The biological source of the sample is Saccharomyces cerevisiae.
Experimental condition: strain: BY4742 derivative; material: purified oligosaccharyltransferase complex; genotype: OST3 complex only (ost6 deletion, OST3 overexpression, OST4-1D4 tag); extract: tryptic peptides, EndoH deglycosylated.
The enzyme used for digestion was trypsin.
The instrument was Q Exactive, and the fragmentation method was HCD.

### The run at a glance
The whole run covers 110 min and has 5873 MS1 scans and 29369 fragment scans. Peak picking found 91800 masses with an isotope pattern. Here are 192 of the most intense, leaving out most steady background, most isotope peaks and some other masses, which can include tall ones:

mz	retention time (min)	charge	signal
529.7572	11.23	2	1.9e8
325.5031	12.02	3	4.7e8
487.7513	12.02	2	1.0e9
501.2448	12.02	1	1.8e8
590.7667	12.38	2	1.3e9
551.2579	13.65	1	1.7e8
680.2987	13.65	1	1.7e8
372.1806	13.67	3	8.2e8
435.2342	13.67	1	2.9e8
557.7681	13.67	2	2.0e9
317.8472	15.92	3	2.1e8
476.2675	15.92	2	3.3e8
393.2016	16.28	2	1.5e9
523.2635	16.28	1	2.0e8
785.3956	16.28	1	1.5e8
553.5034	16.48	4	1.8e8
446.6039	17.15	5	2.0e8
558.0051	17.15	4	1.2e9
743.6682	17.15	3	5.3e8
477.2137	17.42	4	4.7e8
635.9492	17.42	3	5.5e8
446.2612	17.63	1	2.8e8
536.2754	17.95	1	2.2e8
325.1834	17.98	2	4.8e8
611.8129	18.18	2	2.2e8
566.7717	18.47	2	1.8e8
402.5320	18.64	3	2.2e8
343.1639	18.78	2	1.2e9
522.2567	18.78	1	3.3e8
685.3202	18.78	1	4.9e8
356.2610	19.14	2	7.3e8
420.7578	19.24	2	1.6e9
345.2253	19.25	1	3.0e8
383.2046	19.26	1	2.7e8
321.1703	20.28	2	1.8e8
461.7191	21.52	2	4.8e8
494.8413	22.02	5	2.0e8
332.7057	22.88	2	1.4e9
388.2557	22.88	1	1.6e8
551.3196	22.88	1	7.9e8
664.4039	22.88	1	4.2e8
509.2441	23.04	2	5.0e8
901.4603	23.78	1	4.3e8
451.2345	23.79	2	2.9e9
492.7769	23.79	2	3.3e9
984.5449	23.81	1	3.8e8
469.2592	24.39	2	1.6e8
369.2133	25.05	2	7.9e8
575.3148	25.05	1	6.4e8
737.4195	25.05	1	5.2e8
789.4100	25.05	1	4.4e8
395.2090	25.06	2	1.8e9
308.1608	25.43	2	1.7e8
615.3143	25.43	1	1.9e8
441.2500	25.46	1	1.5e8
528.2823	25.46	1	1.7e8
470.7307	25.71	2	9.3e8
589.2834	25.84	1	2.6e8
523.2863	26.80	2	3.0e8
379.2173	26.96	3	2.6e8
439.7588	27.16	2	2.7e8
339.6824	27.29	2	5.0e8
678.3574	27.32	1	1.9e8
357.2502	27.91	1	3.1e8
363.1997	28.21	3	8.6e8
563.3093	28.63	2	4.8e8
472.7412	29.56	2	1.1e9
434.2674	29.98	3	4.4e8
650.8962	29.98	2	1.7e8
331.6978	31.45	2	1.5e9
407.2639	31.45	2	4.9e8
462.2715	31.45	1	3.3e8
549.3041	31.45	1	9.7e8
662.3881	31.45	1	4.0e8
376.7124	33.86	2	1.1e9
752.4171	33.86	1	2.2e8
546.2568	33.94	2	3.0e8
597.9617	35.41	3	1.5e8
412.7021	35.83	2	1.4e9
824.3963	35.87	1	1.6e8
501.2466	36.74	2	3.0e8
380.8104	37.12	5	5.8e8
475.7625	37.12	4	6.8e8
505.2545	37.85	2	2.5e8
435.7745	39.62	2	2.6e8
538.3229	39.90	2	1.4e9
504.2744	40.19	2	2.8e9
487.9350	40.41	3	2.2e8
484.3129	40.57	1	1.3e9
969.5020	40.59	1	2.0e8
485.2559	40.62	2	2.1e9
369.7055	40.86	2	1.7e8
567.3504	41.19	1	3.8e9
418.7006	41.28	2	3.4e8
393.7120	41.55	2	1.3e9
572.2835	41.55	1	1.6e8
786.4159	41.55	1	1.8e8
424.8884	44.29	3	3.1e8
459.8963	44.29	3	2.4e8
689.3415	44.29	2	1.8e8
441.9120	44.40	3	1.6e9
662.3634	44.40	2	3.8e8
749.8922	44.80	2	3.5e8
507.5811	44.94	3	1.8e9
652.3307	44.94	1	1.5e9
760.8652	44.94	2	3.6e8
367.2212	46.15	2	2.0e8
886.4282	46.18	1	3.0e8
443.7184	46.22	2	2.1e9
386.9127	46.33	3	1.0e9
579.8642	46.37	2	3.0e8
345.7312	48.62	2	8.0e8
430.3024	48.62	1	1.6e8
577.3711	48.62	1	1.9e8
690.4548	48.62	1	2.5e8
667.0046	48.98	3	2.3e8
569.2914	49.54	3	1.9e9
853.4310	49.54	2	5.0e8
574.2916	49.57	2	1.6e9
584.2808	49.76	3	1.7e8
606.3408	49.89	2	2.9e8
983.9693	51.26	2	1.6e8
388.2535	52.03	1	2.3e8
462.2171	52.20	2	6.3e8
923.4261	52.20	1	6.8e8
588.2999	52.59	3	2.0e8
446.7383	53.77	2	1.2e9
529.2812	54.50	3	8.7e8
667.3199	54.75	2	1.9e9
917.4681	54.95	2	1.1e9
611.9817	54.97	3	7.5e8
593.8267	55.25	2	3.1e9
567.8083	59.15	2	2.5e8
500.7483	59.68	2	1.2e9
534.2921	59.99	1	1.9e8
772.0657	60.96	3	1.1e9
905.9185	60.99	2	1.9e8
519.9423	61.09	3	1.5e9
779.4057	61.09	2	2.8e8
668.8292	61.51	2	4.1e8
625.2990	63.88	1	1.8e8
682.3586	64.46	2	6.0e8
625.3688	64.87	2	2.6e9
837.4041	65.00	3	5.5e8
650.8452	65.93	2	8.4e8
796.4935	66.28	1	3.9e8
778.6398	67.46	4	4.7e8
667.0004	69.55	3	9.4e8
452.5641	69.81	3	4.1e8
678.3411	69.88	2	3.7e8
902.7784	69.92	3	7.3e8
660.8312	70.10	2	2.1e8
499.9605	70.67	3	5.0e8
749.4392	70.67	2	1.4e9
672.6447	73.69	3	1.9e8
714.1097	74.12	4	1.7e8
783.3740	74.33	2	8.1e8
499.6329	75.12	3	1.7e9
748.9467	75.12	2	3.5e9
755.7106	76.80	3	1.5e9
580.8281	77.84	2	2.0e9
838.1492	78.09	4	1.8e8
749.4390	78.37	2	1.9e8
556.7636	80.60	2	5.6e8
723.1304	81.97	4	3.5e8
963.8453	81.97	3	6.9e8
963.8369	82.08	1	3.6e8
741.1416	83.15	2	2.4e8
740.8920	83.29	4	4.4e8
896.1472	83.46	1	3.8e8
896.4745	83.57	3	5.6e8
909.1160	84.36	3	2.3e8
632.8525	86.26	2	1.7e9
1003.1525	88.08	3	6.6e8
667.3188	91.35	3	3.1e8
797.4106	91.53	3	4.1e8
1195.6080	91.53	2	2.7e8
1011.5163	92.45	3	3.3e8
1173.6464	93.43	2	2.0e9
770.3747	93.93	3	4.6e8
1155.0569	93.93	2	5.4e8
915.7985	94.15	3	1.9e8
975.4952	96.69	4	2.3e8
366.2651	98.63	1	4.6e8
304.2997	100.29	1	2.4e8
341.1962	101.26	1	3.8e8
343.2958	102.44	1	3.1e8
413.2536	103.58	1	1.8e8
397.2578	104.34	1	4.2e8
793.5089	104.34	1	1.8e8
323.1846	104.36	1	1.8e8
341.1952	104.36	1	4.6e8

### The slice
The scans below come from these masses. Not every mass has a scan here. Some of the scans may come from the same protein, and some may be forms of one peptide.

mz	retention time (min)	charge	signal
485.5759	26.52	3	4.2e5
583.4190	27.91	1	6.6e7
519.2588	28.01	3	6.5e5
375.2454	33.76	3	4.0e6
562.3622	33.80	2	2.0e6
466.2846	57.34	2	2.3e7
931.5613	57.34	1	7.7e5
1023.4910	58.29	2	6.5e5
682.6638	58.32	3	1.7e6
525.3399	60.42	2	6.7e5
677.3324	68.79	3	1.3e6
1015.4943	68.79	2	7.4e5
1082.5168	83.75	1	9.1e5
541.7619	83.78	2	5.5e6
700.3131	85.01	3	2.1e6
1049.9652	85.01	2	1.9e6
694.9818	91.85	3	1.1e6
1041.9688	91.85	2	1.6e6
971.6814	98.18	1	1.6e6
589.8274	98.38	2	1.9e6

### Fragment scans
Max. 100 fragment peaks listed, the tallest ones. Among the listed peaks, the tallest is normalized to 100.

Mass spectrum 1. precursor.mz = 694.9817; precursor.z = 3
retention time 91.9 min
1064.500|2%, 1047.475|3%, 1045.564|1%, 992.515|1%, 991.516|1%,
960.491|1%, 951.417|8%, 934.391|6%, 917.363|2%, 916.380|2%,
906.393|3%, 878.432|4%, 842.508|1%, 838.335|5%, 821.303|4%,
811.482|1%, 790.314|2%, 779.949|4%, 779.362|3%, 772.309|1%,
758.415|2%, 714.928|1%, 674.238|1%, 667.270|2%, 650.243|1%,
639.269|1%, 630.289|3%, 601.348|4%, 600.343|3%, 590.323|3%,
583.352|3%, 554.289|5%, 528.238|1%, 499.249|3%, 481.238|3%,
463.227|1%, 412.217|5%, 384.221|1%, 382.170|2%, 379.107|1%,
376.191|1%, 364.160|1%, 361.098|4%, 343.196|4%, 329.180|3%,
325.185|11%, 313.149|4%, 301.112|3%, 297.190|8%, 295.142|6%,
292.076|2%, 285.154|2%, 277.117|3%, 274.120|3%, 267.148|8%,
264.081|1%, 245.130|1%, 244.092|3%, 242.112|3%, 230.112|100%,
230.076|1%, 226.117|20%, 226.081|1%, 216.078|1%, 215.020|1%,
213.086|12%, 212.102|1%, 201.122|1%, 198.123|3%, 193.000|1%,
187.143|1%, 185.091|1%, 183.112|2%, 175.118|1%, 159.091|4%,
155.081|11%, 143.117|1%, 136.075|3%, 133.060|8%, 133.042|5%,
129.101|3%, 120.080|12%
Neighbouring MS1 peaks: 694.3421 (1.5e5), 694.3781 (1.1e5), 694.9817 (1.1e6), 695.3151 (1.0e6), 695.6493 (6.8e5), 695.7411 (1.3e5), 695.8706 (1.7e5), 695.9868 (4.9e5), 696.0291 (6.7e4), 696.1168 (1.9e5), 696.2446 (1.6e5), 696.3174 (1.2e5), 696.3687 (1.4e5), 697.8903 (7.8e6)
Fragment annotation: 133.060 -> y_1, 230.112 -> y_2, 329.180 -> y_3, 554.289 -> y_6, 295.142 -> b_2, 667.270 -> b_5, 838.335 -> b_7, 951.417 -> b_8, 1064.500 -> b_9, 212.102 -> y_2-H2O, 213.086 -> y_2-NH3, 650.243 -> b_5-NH3, 821.303 -> b_7-NH3, 934.391 -> b_8-NH3, 1047.475 -> b_9-NH3, 267.148 -> a_2, 639.269 -> a_5, 155.081 -> int. PG, 185.091 -> int. SP, 226.081 -> int. EN-H2O, 226.117 -> int. PGA, 242.112 -> int. SPG, 244.092 -> int. EN, 264.081 -> int. C(cam)M-CO, 274.120 -> int. LC(cam), 277.117 -> int. FE, 285.154 -> int. GNI, 292.076 -> int. C(cam)M, 301.112 -> int. NEG, 313.149 -> int. SPGA, 325.185 -> int. PGAV, 361.098 -> int. C(cam)MS-H2O, 379.107 -> int. C(cam)MS, 120.080 -> imm F, 133.042 -> imm C(cam)
Leading candidate: FFENEGNILC(cam)MSSPGAVPN [99%]
Source protein: Dolichyl-diphosphooligosaccharide--protein glycosyltransferase subunit WBP1 (WBP1, P33767)

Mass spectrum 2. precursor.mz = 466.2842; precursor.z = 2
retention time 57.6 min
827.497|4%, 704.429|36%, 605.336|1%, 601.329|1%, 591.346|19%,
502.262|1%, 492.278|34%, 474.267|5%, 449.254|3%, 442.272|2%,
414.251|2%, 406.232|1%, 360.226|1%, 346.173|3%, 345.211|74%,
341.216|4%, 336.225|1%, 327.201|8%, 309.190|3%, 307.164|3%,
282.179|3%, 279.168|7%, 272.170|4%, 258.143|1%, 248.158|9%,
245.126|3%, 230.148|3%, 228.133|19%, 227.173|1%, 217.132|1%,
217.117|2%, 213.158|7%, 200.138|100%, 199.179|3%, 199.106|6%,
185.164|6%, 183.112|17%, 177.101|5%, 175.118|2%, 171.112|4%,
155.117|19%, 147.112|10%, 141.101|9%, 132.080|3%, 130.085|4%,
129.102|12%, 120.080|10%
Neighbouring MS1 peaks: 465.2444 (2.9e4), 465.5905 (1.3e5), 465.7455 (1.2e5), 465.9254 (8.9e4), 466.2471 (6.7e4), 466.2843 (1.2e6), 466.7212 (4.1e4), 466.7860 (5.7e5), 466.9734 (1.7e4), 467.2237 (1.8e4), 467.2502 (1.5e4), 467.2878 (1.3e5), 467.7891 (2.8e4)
Fragment annotation: 147.112 -> y_1, 248.158 -> y_2, 345.211 -> y_3, 492.278 -> y_4, 591.346 -> y_5, 704.429 -> y_6, 228.133 -> b_2, 341.216 -> b_3, 129.102 -> y_1-H2O, 130.085 -> y_1-NH3, 230.148 -> y_2-H2O, 327.201 -> y_3-H2O, 474.267 -> y_4-H2O, 200.138 -> a_2, 171.112 -> int. PT-CO, 185.164 -> int. IV-CO, 199.106 -> int. PT, 199.179 -> int. II-CO, 213.158 -> int. IV, 217.132 -> int. FP-CO, 227.173 -> int. II, 245.126 -> int. FP, 346.173 -> int. FPT, 360.226 -> int. IVF, 120.080 -> imm F
Leading candidate: NIIVFPTK [99%]
Source protein: Dolichyl-diphosphooligosaccharide--protein glycosyltransferase subunit WBP1 (WBP1, P33767)

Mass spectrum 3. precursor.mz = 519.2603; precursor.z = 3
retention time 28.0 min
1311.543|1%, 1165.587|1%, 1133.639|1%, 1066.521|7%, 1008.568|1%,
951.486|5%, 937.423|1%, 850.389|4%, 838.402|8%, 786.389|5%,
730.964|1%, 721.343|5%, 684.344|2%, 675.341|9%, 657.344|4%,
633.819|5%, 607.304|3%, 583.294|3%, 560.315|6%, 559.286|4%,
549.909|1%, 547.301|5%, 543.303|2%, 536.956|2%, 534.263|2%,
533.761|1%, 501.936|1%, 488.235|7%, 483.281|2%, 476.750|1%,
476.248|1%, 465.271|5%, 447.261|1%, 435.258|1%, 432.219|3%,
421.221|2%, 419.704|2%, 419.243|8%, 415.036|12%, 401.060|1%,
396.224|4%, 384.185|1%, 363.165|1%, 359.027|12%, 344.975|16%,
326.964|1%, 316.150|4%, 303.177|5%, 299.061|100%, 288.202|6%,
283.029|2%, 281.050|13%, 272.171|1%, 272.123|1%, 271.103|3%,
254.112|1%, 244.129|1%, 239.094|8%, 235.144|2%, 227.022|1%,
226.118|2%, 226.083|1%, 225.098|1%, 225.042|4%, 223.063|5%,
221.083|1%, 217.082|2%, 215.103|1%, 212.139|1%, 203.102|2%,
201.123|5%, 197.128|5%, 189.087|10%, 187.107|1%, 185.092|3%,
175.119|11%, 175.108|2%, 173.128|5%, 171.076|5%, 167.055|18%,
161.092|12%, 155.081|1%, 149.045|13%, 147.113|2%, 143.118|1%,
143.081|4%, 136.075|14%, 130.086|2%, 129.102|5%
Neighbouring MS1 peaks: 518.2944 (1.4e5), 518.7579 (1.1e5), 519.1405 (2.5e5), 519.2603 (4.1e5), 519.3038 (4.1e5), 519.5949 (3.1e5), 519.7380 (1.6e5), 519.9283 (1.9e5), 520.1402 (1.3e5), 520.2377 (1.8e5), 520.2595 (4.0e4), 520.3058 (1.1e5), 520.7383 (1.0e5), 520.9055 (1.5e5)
Fragment annotation: 175.119 -> y_1, 303.177 -> y_2, 432.219 -> y_3, 560.315 -> y_4, 675.341 -> y_5, 838.402 -> y_6, 419.704 -> y_6^2+, 951.486 -> y_7, 476.248 -> y_7^2+, 1066.521 -> y_8, 533.761 -> y_8^2+, 1165.587 -> y_9, 583.294 -> y_9^2+, 633.819 -> y_10^2+, 684.344 -> y_11^2+, 189.087 -> b_2, 171.076 -> b_2-H2O, 272.123 -> b_3-H2O, 161.092 -> a_2, 316.150 -> int. TVD, 136.075 -> imm Y, 476.750 -> y_7^2+ 13C, 534.263 -> y_8^2+ 13C
Leading candidate: TSTTVDLYDKEQR [99%]
Source protein: Dolichyl-diphosphooligosaccharide--protein glycosyltransferase subunit WBP1 (WBP1, P33767)

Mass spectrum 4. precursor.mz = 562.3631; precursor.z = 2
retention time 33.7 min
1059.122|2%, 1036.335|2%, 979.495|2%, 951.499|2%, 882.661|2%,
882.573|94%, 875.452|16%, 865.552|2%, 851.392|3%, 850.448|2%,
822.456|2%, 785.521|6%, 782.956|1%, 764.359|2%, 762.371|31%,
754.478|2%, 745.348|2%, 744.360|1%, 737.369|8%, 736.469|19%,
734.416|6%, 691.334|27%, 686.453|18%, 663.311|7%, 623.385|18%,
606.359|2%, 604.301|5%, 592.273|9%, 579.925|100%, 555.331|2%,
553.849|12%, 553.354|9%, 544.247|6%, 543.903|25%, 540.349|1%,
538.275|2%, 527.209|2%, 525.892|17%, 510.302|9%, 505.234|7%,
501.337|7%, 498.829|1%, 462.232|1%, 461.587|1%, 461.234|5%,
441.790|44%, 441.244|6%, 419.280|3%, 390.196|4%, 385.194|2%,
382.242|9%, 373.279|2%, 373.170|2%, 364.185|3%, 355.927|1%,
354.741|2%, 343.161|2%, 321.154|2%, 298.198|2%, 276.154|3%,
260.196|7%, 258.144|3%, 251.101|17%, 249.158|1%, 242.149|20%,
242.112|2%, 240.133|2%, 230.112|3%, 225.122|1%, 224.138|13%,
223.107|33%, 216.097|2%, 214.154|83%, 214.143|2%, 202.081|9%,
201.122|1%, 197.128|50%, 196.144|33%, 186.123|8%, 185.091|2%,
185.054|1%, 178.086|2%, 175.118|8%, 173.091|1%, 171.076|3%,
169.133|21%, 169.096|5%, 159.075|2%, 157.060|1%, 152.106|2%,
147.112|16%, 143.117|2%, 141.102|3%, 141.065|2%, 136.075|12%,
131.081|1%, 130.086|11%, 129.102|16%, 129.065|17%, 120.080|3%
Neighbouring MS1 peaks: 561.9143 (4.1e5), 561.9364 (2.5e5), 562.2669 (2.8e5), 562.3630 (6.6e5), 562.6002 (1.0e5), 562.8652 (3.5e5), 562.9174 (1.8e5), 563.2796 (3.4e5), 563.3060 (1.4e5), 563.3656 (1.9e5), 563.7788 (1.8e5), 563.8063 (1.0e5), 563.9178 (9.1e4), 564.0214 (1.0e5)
Fragment annotation: 147.112 -> y_1, 260.196 -> y_2, 373.279 -> y_3, 501.337 -> y_4, 686.453 -> y_5, 785.521 -> y_6, 882.573 -> y_7, 441.790 -> y_7^2+, 242.149 -> b_2, 623.385 -> b_5, 129.102 -> y_1-H2O, 130.086 -> y_1-NH3, 865.552 -> y_7-NH3, 224.138 -> b_2-H2O, 225.122 -> b_2-NH3, 606.359 -> b_5-NH3, 734.416 -> b_6-NH3, 214.154 -> a_2, 553.354 -> precursor-H2O^2+, 553.849 -> precursor-NH3^2+, 382.242 -> int. PVK(cam), 510.302 -> int. PVK(cam)Q, 540.349 -> int. K(cam)QLI, 736.469 -> int. PVK(cam)QLI
Leading candidate: QIPVK(cam)QLIK [90%]
Source protein: Dolichyl-diphosphooligosaccharide--protein glycosyltransferase subunit WBP1 (WBP1, P33767)

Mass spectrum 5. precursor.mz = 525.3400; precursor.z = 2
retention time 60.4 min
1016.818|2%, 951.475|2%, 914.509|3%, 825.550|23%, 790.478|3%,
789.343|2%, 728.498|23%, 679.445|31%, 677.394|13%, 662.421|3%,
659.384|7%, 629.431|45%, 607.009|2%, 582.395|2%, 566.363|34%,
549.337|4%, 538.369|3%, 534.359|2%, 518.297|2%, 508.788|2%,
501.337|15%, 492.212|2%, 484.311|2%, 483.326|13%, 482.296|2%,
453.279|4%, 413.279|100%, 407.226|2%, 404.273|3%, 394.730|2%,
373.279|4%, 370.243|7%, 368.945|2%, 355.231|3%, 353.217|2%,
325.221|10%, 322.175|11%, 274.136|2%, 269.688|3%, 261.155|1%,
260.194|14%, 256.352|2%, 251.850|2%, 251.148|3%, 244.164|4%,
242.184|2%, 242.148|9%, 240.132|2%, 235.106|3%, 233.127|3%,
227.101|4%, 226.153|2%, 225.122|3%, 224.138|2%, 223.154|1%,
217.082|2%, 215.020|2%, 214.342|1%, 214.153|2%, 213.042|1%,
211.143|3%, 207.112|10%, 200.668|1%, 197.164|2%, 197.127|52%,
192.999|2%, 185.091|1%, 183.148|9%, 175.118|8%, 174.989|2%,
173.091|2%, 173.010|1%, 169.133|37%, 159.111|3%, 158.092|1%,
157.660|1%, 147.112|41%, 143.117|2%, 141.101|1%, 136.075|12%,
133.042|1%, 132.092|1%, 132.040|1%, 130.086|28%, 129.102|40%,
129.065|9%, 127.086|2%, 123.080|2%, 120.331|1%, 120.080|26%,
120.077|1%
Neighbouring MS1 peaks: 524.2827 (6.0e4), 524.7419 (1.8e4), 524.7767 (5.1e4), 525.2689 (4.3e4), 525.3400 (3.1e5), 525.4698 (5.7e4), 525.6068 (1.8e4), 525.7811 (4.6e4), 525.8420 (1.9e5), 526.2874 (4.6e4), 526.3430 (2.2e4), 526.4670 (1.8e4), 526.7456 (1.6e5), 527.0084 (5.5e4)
Compared with scan 4, the neutral mass is about 74.05 Da lighter. Shared peaks include that scan's y_1, y_2, y_3 and y_4. Moved by the same mass: that scan's b_5 to 549.337.
Fragment annotation: 147.112 -> y_1, 260.194 -> y_2, 373.279 -> y_3, 501.337 -> y_4, 629.431 -> y_5, 728.498 -> y_6, 825.550 -> y_7, 413.279 -> y_7^2+, 225.122 -> b_2, 322.175 -> b_3, 549.337 -> b_5, 677.394 -> b_6, 790.478 -> b_7, 129.102 -> y_1-H2O, 130.086 -> y_1-NH3, 242.184 -> y_2-H2O, 483.326 -> y_4-H2O, 484.311 -> y_4-NH3, 207.112 -> b_2-H2O, 659.384 -> b_6-H2O, 197.127 -> a_2, 183.148 -> int. IP-CO, 211.143 -> int. IP, 214.153 -> int. QL-CO, 242.148 -> int. QL, 325.221 -> int. PVK, 355.231 -> int. QLI, 370.243 -> int. KQL, 453.279 -> int. PVKQ, 566.363 -> int. PVKQL, 679.445 -> int. PVKQLI
Leading candidate: (pyro)-QIPVKQLIK [99%]
Source protein: Dolichyl-diphosphooligosaccharide--protein glycosyltransferase subunit WBP1 (WBP1, P33767)

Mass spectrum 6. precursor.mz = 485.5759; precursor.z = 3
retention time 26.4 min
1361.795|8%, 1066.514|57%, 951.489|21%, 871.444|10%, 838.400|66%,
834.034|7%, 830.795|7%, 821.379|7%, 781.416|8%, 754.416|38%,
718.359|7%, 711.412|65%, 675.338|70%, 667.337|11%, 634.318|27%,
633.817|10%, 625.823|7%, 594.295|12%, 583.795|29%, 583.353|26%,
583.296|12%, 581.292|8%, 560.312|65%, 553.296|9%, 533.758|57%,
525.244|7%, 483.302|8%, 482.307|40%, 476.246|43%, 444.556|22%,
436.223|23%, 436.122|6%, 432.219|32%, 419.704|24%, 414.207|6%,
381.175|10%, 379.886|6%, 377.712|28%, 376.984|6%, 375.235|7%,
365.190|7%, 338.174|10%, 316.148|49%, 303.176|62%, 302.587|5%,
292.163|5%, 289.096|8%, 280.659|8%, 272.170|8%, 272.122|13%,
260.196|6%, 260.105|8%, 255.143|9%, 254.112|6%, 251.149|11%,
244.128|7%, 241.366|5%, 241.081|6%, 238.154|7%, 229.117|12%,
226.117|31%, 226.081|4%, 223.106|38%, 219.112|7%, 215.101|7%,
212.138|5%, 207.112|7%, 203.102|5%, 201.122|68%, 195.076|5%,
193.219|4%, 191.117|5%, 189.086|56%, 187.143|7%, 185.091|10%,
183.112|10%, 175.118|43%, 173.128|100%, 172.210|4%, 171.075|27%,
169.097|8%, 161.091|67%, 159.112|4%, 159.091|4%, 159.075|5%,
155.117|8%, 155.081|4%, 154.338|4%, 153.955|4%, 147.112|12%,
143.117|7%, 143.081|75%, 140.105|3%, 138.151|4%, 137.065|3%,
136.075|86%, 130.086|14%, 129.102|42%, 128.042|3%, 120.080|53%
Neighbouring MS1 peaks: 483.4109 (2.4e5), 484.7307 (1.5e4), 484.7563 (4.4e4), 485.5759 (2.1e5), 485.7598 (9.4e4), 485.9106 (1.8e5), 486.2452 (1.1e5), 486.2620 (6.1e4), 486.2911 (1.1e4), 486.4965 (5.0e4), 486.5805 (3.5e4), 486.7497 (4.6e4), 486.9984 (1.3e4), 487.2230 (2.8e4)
Compared with scan 3, the neutral mass is about 101.05 Da lighter. The peaks in common include that scan's y_6, y_6^2+, y_7, y_7^2+, y_8, y_8^2+, y_9^2+ and y_10^2+.
Fragment annotation: 175.118 -> y_1, 303.176 -> y_2, 432.219 -> y_3, 560.312 -> y_4, 280.659 -> y_4^2+, 675.338 -> y_5, 338.174 -> y_5^2+, 838.400 -> y_6, 419.704 -> y_6^2+, 951.489 -> y_7, 476.246 -> y_7^2+, 1066.514 -> y_8, 533.758 -> y_8^2+, 583.296 -> y_9^2+, 633.817 -> y_10^2+, 189.086 -> b_2, 414.207 -> y_3-H2O, 821.379 -> y_6-NH3, 525.244 -> y_8-NH3^2+, 171.075 -> b_2-H2O, 272.122 -> b_3-H2O, 161.091 -> a_2, 173.128 -> int. TV-CO, 183.112 -> int. TV-H2O, 185.091 -> int. TT-H2O, 201.122 -> int. TV, 203.102 -> int. TT, 215.101 -> int. VD, 229.117 -> int. DL, 244.128 -> int. DK, 316.148 -> int. TVD, 136.075 -> imm Y
Leading candidate: STTVDLYDKEQR [99%]
Source protein: Dolichyl-diphosphooligosaccharide--protein glycosyltransferase subunit WBP1 (WBP1, P33767)

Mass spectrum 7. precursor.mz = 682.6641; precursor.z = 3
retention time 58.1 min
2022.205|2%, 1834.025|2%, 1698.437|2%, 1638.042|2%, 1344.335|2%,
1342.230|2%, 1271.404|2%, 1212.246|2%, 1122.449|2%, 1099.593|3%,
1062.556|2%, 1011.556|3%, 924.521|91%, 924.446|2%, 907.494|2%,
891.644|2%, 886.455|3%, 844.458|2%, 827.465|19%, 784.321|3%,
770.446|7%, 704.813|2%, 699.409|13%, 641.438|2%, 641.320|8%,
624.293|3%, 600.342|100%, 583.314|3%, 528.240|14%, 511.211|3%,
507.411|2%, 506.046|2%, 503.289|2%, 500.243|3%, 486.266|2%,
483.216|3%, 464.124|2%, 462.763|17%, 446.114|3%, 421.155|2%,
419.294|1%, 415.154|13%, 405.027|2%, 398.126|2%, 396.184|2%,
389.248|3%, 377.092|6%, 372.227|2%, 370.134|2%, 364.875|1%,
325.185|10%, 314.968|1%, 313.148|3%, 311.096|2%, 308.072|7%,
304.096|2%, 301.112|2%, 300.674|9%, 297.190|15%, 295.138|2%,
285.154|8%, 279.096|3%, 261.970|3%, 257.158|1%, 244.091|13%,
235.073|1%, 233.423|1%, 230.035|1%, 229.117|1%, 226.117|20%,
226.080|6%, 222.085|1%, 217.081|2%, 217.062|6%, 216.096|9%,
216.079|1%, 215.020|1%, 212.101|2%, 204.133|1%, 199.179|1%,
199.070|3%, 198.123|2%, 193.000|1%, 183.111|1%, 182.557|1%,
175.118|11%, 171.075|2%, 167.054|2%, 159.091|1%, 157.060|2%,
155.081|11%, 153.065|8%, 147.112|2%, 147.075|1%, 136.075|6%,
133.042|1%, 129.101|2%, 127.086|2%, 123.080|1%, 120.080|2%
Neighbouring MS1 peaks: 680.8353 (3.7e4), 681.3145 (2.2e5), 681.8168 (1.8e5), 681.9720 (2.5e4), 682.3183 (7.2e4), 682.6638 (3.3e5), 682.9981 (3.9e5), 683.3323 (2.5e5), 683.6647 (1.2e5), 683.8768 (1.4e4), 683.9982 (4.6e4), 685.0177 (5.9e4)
Fragment annotation: 175.118 -> y_1, 389.248 -> y_3, 503.289 -> y_4, 600.342 -> y_5, 300.674 -> y_5^2+, 699.409 -> y_6, 770.446 -> y_7, 827.465 -> y_8, 924.521 -> y_9, 462.763 -> y_9^2+, 1011.556 -> y_10, 244.091 -> b_2, 301.112 -> b_3, 415.154 -> b_4, 528.240 -> b_5, 641.320 -> b_6, 1122.449 -> b_10, 486.266 -> y_4-NH3, 583.314 -> y_5-NH3, 907.494 -> y_9-NH3, 226.080 -> b_2-H2O, 398.126 -> b_4-NH3, 511.211 -> b_5-NH3, 624.293 -> b_6-NH3, 784.321 -> b_7-NH3, 216.096 -> a_2, 500.243 -> a_5, 127.086 -> int. PG-CO, 155.081 -> int. PG, 212.101 -> int. PN, 217.062 -> int. M(ox)S-H2O, 226.117 -> int. PGA, 235.073 -> int. M(ox)S, 285.154 -> int. GNI, 295.138 -> int. PNT-H2O, 308.072 -> int. C(cam)M(ox), 313.148 -> int. PNT, 325.185 -> int. PGAV, 421.155 -> int. LC(cam)M(ox), 133.042 -> imm C(cam)
Leading candidate: NEGNILC(cam)M(ox)SSPGAVPNTIR [99%]
Source protein: Dolichyl-diphosphooligosaccharide--protein glycosyltransferase subunit WBP1 (WBP1, P33767)

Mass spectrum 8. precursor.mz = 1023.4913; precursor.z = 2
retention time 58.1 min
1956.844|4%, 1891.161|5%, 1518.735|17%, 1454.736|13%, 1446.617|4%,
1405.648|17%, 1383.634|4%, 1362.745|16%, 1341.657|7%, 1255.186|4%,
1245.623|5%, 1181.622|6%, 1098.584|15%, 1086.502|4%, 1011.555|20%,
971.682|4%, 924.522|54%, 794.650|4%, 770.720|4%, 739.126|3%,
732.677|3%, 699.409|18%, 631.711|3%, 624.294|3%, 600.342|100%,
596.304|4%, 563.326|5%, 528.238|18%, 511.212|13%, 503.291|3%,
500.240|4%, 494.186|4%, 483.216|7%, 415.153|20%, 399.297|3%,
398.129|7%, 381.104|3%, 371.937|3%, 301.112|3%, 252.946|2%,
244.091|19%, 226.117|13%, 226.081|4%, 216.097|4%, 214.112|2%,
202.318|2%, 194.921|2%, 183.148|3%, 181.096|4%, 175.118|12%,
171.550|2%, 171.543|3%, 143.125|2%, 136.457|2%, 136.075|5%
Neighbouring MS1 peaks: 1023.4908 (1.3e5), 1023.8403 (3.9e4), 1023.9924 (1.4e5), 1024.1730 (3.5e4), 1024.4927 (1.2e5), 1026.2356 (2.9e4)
The same neutral mass as scan 7, in a different charge state and at about the same time. Shared peaks include scan 7's b_4, b_5, y_1, y_4, y_5, y_6, y_9 and y_10.
Fragment annotation: 175.118 -> y_1, 503.291 -> y_4, 600.342 -> y_5, 699.409 -> y_6, 924.522 -> y_9, 1011.555 -> y_10, 1098.584 -> y_11, 1245.623 -> y_12, 1405.648 -> y_13, 1518.735 -> y_14, 244.091 -> b_2, 301.112 -> b_3, 415.153 -> b_4, 528.238 -> b_5, 1446.617 -> b_14, 1181.622 -> y_12-CH4SO, 1341.657 -> y_13-CH4SO, 1454.736 -> y_14-CH4SO, 226.081 -> b_2-H2O, 398.129 -> b_4-NH3, 511.212 -> b_5-NH3, 624.294 -> b_6-NH3, 216.097 -> a_2, 500.240 -> a_5, 226.117 -> int. PGA
Leading candidate: NEGNILC(cam)M(ox)SSPGAVPNTIR [99%]
Source protein: Dolichyl-diphosphooligosaccharide--protein glycosyltransferase subunit WBP1 (WBP1, P33767)

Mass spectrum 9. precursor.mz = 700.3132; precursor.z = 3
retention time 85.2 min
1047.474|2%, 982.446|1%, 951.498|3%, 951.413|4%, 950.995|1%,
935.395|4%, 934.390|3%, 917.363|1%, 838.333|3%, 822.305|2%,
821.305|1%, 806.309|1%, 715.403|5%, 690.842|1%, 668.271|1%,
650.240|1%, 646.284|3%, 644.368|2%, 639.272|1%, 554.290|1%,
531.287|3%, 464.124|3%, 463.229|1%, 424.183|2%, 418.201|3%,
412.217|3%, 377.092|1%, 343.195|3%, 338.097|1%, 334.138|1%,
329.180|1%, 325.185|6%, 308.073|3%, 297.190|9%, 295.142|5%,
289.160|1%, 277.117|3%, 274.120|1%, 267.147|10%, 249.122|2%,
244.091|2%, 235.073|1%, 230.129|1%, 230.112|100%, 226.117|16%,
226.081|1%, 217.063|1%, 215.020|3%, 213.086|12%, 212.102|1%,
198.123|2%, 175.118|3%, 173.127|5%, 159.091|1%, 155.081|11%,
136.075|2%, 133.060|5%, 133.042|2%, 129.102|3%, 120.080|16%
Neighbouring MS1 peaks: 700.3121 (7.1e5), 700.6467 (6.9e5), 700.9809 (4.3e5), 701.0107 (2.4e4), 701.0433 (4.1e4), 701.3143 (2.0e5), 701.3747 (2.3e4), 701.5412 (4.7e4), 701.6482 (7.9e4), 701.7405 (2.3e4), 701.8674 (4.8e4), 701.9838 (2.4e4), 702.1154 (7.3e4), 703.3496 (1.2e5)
Relative to scan 1, the neutral mass is about 15.99 Da heavier. Shared peaks include scan 1's b_2, b_7, b_8, y_1, y_2, y_3 and y_6.
Fragment annotation: 133.060 -> y_1, 230.112 -> y_2, 329.180 -> y_3, 554.290 -> y_6, 295.142 -> b_2, 424.183 -> b_3, 838.333 -> b_7, 951.413 -> b_8, 212.102 -> y_2-H2O, 213.086 -> y_2-NH3, 650.240 -> b_5-NH3, 821.305 -> b_7-NH3, 934.390 -> b_8-NH3, 1047.474 -> b_9-NH3, 267.147 -> a_2, 155.081 -> int. PG, 217.063 -> int. M(ox)S-H2O, 226.081 -> int. EN-H2O, 226.117 -> int. PGA, 235.073 -> int. M(ox)S, 244.091 -> int. EN, 249.122 -> int. FE-CO, 274.120 -> int. LC(cam), 277.117 -> int. FE, 308.073 -> int. C(cam)M(ox), 325.185 -> int. PGAV, 120.080 -> imm F, 133.042 -> imm C(cam)
Leading candidate: FFENEGNILC(cam)M(ox)SSPGAVPN [90%]
Source protein: Dolichyl-diphosphooligosaccharide--protein glycosyltransferase subunit WBP1 (WBP1, P33767)

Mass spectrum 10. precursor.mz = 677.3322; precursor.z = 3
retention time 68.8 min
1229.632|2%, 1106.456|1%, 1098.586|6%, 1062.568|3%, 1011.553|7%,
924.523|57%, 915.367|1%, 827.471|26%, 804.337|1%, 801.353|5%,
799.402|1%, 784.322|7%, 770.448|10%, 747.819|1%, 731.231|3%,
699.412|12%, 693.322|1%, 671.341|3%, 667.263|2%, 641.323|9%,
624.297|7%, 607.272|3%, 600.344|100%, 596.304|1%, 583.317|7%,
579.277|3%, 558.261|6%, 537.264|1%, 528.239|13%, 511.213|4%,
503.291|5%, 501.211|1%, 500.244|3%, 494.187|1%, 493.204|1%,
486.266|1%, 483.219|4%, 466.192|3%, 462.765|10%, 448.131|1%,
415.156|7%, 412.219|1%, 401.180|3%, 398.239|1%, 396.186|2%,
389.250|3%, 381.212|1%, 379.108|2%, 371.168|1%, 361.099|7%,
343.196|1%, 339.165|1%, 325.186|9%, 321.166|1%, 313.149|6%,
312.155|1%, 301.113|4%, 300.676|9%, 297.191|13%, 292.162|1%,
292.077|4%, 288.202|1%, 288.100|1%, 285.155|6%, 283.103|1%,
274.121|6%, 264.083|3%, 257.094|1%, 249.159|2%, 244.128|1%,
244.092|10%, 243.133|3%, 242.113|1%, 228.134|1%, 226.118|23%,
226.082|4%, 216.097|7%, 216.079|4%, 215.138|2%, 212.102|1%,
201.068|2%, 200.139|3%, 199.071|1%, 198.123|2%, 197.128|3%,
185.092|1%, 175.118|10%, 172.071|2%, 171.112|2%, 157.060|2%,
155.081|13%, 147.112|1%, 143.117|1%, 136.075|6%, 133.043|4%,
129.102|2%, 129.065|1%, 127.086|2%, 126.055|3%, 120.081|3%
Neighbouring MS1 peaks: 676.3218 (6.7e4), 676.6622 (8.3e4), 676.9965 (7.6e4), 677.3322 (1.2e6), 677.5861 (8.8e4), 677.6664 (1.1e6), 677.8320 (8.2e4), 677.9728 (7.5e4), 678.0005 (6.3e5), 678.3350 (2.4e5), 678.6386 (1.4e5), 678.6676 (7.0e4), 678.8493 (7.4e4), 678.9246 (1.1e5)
Against scan 8, the neutral mass is about 15.99 Da lighter. Recurring here: that scan's b_5, y_1, y_4, y_5, y_6, y_9, y_10 and y_11. Shifted by that mass: that scan's y_12 to 1229.632.
Fragment annotation: 175.118 -> y_1, 288.202 -> y_2, 389.250 -> y_3, 503.291 -> y_4, 600.344 -> y_5, 300.676 -> y_5^2+, 699.412 -> y_6, 770.448 -> y_7, 827.471 -> y_8, 924.523 -> y_9, 462.765 -> y_9^2+, 1011.553 -> y_10, 1098.586 -> y_11, 1229.632 -> y_12, 596.304 -> y_17^3+, 244.092 -> b_2, 301.113 -> b_3, 415.156 -> b_4, 528.239 -> b_5, 641.323 -> b_6, 801.353 -> b_7, 1106.456 -> b_10, 486.266 -> y_4-NH3, 583.317 -> y_5-NH3, 292.162 -> y_5-NH3^2+, 226.082 -> b_2-H2O, 283.103 -> b_3-H2O, 511.213 -> b_5-NH3, 624.297 -> b_6-NH3, 784.322 -> b_7-NH3, 915.367 -> b_8-NH3, 216.097 -> a_2, 500.244 -> a_5, 127.086 -> int. PG-CO, 129.065 -> int. GA, 143.117 -> int. AV-CO, 155.081 -> int. PG, 171.112 -> int. AV, 172.071 -> int. GN, 185.092 -> int. SP, 197.128 -> int. VP, 200.139 -> int. NI-CO, 212.102 -> int. PN, 215.138 -> int. TI, 226.118 -> int. PGA, 228.134 -> int. NI, 242.113 -> int. SPG, 264.083 -> int. C(cam)M-CO, 274.121 -> int. LC(cam), 285.155 -> int. GNI, 292.077 -> int. C(cam)M, 313.149 -> int. PNT, 325.186 -> int. PGAV, 361.099 -> int. C(cam)MS-H2O, 379.108 -> int. C(cam)MS, 398.239 -> int. GNIL, 412.219 -> int. VPNT, 133.043 -> imm C(cam)
Leading candidate: NEGNILC(cam)MSSPGAVPNTIR [99%]
Source protein: Dolichyl-diphosphooligosaccharide--protein glycosyltransferase subunit WBP1 (WBP1, P33767)

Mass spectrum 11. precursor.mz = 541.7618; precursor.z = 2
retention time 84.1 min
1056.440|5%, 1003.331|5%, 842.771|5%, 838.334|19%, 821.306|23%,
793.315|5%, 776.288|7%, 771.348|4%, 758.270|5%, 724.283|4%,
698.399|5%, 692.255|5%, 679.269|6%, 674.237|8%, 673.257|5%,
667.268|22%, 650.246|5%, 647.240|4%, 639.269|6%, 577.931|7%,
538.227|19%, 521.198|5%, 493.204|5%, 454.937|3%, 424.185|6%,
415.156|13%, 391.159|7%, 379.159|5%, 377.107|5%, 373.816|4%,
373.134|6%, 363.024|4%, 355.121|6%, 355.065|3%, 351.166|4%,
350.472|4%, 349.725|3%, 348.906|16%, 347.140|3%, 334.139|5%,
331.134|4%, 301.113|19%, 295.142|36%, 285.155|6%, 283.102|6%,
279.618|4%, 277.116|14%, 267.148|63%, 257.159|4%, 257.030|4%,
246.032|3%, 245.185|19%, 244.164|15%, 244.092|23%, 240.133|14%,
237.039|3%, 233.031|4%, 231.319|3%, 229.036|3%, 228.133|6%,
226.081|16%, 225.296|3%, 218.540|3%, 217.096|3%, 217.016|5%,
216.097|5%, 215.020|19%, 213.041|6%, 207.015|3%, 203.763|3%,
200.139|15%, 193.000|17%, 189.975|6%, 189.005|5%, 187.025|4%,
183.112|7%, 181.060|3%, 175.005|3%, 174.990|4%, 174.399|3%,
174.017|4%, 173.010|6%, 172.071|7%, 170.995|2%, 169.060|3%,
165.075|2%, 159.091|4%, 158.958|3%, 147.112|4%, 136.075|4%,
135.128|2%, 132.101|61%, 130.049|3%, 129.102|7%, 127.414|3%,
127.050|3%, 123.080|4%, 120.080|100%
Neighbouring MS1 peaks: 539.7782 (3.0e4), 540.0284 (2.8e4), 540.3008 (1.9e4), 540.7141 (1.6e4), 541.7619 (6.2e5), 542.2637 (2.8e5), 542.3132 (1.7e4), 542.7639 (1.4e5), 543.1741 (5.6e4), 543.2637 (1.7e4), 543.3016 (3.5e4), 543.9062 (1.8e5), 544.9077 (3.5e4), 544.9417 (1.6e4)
Compared with scan 1, this peptide measures about 1000.41 Da lighter. Shared peaks include that scan's b_2, b_5 and b_7.
Fragment annotation: 132.101 -> y_1, 245.185 -> y_2, 295.142 -> b_2, 424.185 -> b_3, 538.227 -> b_4, 667.268 -> b_5, 724.283 -> b_6, 838.334 -> b_7, 771.348 -> y_7-NH3, 521.198 -> b_4-NH3, 650.246 -> b_5-NH3, 821.306 -> b_7-NH3, 267.148 -> a_2, 639.269 -> a_5, 172.071 -> int. GN, 200.139 -> int. NI-CO, 216.097 -> int. EN-CO, 226.081 -> int. EN-H2O, 228.133 -> int. NI, 244.092 -> int. EN, 277.116 -> int. FE, 283.102 -> int. NEG-H2O, 285.155 -> int. GNI, 301.113 -> int. NEG, 355.121 -> int. ENE-H2O, 373.134 -> int. ENE, 391.159 -> int. FEN, 415.156 -> int. NEGN, 120.080 -> imm F
Leading candidate: FFENEGNIL [99%]
Source protein: Dolichyl-diphosphooligosaccharide--protein glycosyltransferase subunit WBP1 (WBP1, P33767)

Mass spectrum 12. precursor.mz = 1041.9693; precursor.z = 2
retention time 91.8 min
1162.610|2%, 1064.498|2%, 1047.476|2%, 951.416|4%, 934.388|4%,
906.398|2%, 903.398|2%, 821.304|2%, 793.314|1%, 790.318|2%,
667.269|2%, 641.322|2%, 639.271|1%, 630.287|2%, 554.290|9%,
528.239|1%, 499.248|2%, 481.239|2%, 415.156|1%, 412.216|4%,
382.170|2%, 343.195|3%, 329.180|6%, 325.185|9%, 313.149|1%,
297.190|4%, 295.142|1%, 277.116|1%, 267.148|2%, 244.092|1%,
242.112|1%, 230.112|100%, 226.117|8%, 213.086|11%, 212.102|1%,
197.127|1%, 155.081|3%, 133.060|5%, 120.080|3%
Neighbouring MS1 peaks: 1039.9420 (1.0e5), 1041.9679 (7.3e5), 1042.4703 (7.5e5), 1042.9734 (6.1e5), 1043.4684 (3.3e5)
The same neutral mass as scan 1, in a different charge state and at about the same time. Recurring here: that scan's b_2, b_5, b_8, b_9, y_1, y_2, y_3 and y_6.
Fragment annotation: 133.060 -> y_1, 230.112 -> y_2, 329.180 -> y_3, 554.290 -> y_6, 641.322 -> y_7, 295.142 -> b_2, 667.269 -> b_5, 951.416 -> b_8, 1064.498 -> b_9, 212.102 -> y_2-H2O, 213.086 -> y_2-NH3, 821.304 -> b_7-NH3, 934.388 -> b_8-NH3, 1047.476 -> b_9-NH3, 267.148 -> a_2, 639.271 -> a_5, 155.081 -> int. PG, 197.127 -> int. VP, 226.117 -> int. PGA, 242.112 -> int. SPG, 244.092 -> int. EN, 277.116 -> int. FE, 313.149 -> int. SPGA, 325.185 -> int. PGAV, 415.156 -> int. NEGN, 120.080 -> imm F
Leading candidate: FFENEGNILC(cam)MSSPGAVPN [99%]
Source protein: Dolichyl-diphosphooligosaccharide--protein glycosyltransferase subunit WBP1 (WBP1, P33767)

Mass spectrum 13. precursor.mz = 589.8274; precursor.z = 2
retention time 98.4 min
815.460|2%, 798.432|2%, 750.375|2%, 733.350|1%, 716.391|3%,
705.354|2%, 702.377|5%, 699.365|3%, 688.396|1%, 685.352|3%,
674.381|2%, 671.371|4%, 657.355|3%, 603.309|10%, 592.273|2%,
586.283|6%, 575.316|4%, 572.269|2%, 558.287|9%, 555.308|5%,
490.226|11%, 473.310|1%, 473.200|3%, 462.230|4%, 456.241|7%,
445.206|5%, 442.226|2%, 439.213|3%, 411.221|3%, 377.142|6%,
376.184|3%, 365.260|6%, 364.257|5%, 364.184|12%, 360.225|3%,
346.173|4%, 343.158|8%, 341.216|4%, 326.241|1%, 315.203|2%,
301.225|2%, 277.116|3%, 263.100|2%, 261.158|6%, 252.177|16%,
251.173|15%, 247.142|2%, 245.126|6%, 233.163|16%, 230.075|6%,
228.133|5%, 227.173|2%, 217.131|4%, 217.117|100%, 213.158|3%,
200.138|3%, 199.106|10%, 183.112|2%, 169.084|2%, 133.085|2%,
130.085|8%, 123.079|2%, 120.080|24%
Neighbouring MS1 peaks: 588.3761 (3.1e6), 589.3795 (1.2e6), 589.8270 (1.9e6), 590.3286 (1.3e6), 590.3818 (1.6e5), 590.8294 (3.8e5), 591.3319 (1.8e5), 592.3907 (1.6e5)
Fragment annotation: 217.117 -> y_2, 364.184 -> y_3, 261.158 -> b_2, 376.184 -> b_3, 490.226 -> b_4, 603.309 -> b_5, 716.391 -> b_6, 815.460 -> b_7, 199.106 -> y_2-H2O, 346.173 -> y_3-H2O, 473.200 -> b_4-NH3, 586.283 -> b_5-NH3, 699.365 -> b_6-NH3, 798.432 -> b_7-NH3, 233.163 -> a_2, 462.230 -> a_4, 575.316 -> a_5, 688.396 -> a_6, 200.138 -> int. NI-CO, 213.158 -> int. IV, 217.131 -> int. FP-CO, 227.173 -> int. II, 228.133 -> int. NI, 230.075 -> int. DN, 245.126 -> int. FP, 247.142 -> int. VF, 263.100 -> int. FD, 326.241 -> int. IIV, 341.216 -> int. NII, 343.158 -> int. DNI, 360.225 -> int. IVF, 377.142 -> int. FDN, 456.241 -> int. DNII, 473.310 -> int. IIVF, 120.080 -> imm F
Leading candidate: LFDNIIVFPT [99%]
Source protein: Dolichyl-diphosphooligosaccharide--protein glycosyltransferase subunit WBP1 (WBP1, P33767)

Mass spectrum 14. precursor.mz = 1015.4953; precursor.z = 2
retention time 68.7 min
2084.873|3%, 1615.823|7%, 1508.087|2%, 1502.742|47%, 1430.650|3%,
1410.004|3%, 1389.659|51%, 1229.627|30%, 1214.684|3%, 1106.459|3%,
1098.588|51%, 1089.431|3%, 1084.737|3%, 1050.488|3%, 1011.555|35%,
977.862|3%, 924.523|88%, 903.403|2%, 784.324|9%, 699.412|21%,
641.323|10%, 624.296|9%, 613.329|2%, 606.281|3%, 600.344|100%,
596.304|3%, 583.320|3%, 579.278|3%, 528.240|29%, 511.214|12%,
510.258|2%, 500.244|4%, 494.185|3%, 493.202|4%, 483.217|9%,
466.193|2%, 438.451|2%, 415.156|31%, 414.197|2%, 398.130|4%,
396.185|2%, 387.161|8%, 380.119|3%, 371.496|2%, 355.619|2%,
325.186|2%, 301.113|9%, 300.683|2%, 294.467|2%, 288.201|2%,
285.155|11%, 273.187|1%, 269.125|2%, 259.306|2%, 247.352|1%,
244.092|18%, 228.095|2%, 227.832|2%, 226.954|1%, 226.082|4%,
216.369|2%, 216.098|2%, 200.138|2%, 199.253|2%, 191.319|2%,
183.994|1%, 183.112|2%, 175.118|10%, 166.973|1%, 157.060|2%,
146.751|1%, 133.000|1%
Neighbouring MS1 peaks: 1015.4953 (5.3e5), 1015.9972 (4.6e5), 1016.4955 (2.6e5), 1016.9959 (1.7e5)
Same neutral mass as scan 10, in a different charge state and at about the same time. Shared peaks include that scan's y_1, y_2, y_5, y_6, y_9, y_10, y_11 and y_12.
Fragment annotation: 175.118 -> y_1, 288.201 -> y_2, 600.344 -> y_5, 699.412 -> y_6, 924.523 -> y_9, 1011.555 -> y_10, 1098.588 -> y_11, 1229.627 -> y_12, 1389.659 -> y_13, 1502.742 -> y_14, 1615.823 -> y_15, 244.092 -> b_2, 301.113 -> b_3, 415.156 -> b_4, 528.240 -> b_5, 641.323 -> b_6, 1106.459 -> b_10, 583.320 -> y_5-NH3, 226.082 -> b_2-H2O, 398.130 -> b_4-NH3, 511.214 -> b_5-NH3, 624.296 -> b_6-NH3, 784.324 -> b_7-NH3, 1089.431 -> b_10-NH3, 216.098 -> a_2, 387.161 -> a_4, 500.244 -> a_5, 613.329 -> a_6, 285.155 -> int. GNI, 325.186 -> int. PGAV, 414.197 -> int. EGNI
Leading candidate: NEGNILC(cam)MSSPGAVPNTIR [99%]
Source protein: Dolichyl-diphosphooligosaccharide--protein glycosyltransferase subunit WBP1 (WBP1, P33767)

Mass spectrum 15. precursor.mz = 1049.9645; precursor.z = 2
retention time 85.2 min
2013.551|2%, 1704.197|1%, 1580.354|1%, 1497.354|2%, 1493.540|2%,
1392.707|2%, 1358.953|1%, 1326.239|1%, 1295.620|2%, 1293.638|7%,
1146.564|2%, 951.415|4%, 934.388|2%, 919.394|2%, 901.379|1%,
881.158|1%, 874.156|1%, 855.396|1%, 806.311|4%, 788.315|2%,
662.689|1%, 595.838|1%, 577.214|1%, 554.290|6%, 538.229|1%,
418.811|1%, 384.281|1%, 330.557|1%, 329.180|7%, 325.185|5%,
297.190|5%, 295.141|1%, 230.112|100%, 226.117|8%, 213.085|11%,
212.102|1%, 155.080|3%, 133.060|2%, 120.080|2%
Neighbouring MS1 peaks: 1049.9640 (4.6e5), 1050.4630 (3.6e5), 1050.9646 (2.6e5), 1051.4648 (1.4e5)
The same neutral mass as scan 9, at another charge and at about the same time. Shared peaks include that scan's b_2, b_8, y_1, y_2, y_3 and y_6.
Fragment annotation: 133.060 -> y_1, 230.112 -> y_2, 329.180 -> y_3, 554.290 -> y_6, 295.141 -> b_2, 538.229 -> b_4, 951.415 -> b_8, 212.102 -> y_2-H2O, 213.085 -> y_2-NH3, 934.388 -> b_8-NH3, 155.080 -> int. PG, 226.117 -> int. PGA, 325.185 -> int. PGAV, 120.080 -> imm F
Leading candidate: FFENEGNILC(cam)M(ox)SSPGAVPN [90%]
Source protein: Dolichyl-diphosphooligosaccharide--protein glycosyltransferase subunit WBP1 (WBP1, P33767)

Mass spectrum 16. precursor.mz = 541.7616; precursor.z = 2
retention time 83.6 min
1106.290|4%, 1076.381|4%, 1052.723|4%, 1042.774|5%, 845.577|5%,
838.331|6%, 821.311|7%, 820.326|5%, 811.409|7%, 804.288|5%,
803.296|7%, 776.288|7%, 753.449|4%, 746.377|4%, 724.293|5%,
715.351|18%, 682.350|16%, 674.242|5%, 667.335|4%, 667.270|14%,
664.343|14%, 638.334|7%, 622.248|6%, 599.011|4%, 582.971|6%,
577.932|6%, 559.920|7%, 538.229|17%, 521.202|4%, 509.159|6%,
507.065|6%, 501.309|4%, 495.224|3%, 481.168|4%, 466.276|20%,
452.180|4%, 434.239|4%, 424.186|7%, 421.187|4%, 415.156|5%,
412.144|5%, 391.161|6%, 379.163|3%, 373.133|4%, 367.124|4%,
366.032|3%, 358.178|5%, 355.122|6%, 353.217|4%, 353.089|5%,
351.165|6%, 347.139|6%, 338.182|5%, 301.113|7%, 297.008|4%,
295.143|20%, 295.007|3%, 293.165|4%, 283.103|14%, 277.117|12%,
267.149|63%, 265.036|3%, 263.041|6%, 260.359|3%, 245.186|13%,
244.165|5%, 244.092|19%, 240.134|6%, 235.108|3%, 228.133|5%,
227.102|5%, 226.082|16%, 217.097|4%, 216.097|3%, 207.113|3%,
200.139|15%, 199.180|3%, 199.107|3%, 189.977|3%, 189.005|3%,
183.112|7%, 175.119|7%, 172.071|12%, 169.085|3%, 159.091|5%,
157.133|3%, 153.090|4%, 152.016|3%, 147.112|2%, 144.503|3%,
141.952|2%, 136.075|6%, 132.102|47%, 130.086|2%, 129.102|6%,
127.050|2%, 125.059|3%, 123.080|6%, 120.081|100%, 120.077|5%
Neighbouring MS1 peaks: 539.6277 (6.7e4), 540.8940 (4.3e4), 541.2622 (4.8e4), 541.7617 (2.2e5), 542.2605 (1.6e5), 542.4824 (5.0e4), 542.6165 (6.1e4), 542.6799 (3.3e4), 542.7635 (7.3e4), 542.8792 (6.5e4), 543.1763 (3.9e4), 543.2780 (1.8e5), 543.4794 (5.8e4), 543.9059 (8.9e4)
Same precursor as scan 11. Shared peaks include scan 11's b_2, b_3, b_4, b_5, b_6, b_7, y_1 and y_2.
Fragment annotation: 132.102 -> y_1, 245.186 -> y_2, 295.143 -> b_2, 424.186 -> b_3, 538.229 -> b_4, 667.270 -> b_5, 724.293 -> b_6, 838.331 -> b_7, 521.202 -> b_4-NH3, 820.326 -> b_7-H2O, 821.311 -> b_7-NH3, 267.149 -> a_2, 283.103 -> int. NEG-H2O, 301.113 -> int. NEG, 355.122 -> int. ENE-H2O, 373.133 -> int. ENE, 391.161 -> int. FEN, 415.156 -> int. NEGN, 120.081 -> imm F
Leading candidate: FFENEGNIL [99%]
Source protein: Dolichyl-diphosphooligosaccharide--protein glycosyltransferase subunit WBP1 (WBP1, P33767)

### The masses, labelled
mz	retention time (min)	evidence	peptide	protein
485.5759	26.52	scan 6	STTVDLYDKEQR	WBP1
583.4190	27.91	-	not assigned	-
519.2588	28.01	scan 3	TSTTVDLYDKEQR	WBP1
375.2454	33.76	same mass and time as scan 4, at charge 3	QIPVK(cam)QLIK	WBP1
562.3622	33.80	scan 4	QIPVK(cam)QLIK	WBP1
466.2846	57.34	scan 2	NIIVFPTK	WBP1
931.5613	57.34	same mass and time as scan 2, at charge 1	NIIVFPTK	WBP1
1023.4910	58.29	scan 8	NEGNILC(cam)M(ox)SSPGAVPNTIR	WBP1
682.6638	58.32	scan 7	NEGNILC(cam)M(ox)SSPGAVPNTIR	WBP1
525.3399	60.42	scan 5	(pyro)-QIPVKQLIK	WBP1
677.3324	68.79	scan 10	NEGNILC(cam)MSSPGAVPNTIR	WBP1
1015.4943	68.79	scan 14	NEGNILC(cam)MSSPGAVPNTIR	WBP1
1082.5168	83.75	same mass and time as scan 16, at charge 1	FFENEGNIL	WBP1
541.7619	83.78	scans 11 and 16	FFENEGNIL	WBP1
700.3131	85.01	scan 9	FFENEGNILC(cam)M(ox)SSPGAVPN	WBP1
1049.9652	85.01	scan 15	FFENEGNILC(cam)M(ox)SSPGAVPN	WBP1
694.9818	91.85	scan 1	FFENEGNILC(cam)MSSPGAVPN	WBP1
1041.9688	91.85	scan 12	FFENEGNILC(cam)MSSPGAVPN	WBP1
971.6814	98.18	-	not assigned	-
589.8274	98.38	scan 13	LFDNIIVFPT	WBP1

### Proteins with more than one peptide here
- Scans 1, 2, 3, 4, 5, 6, 7, 8, 9, 10, 11, 12, 13, 14, 15 and 16: 8 peptides of Dolichyl-diphosphooligosaccharide--protein glycosyltransferase subunit WBP1 (WBP1, P33767). These scans cover residues 62-85 and 93-123 of its 430 residues.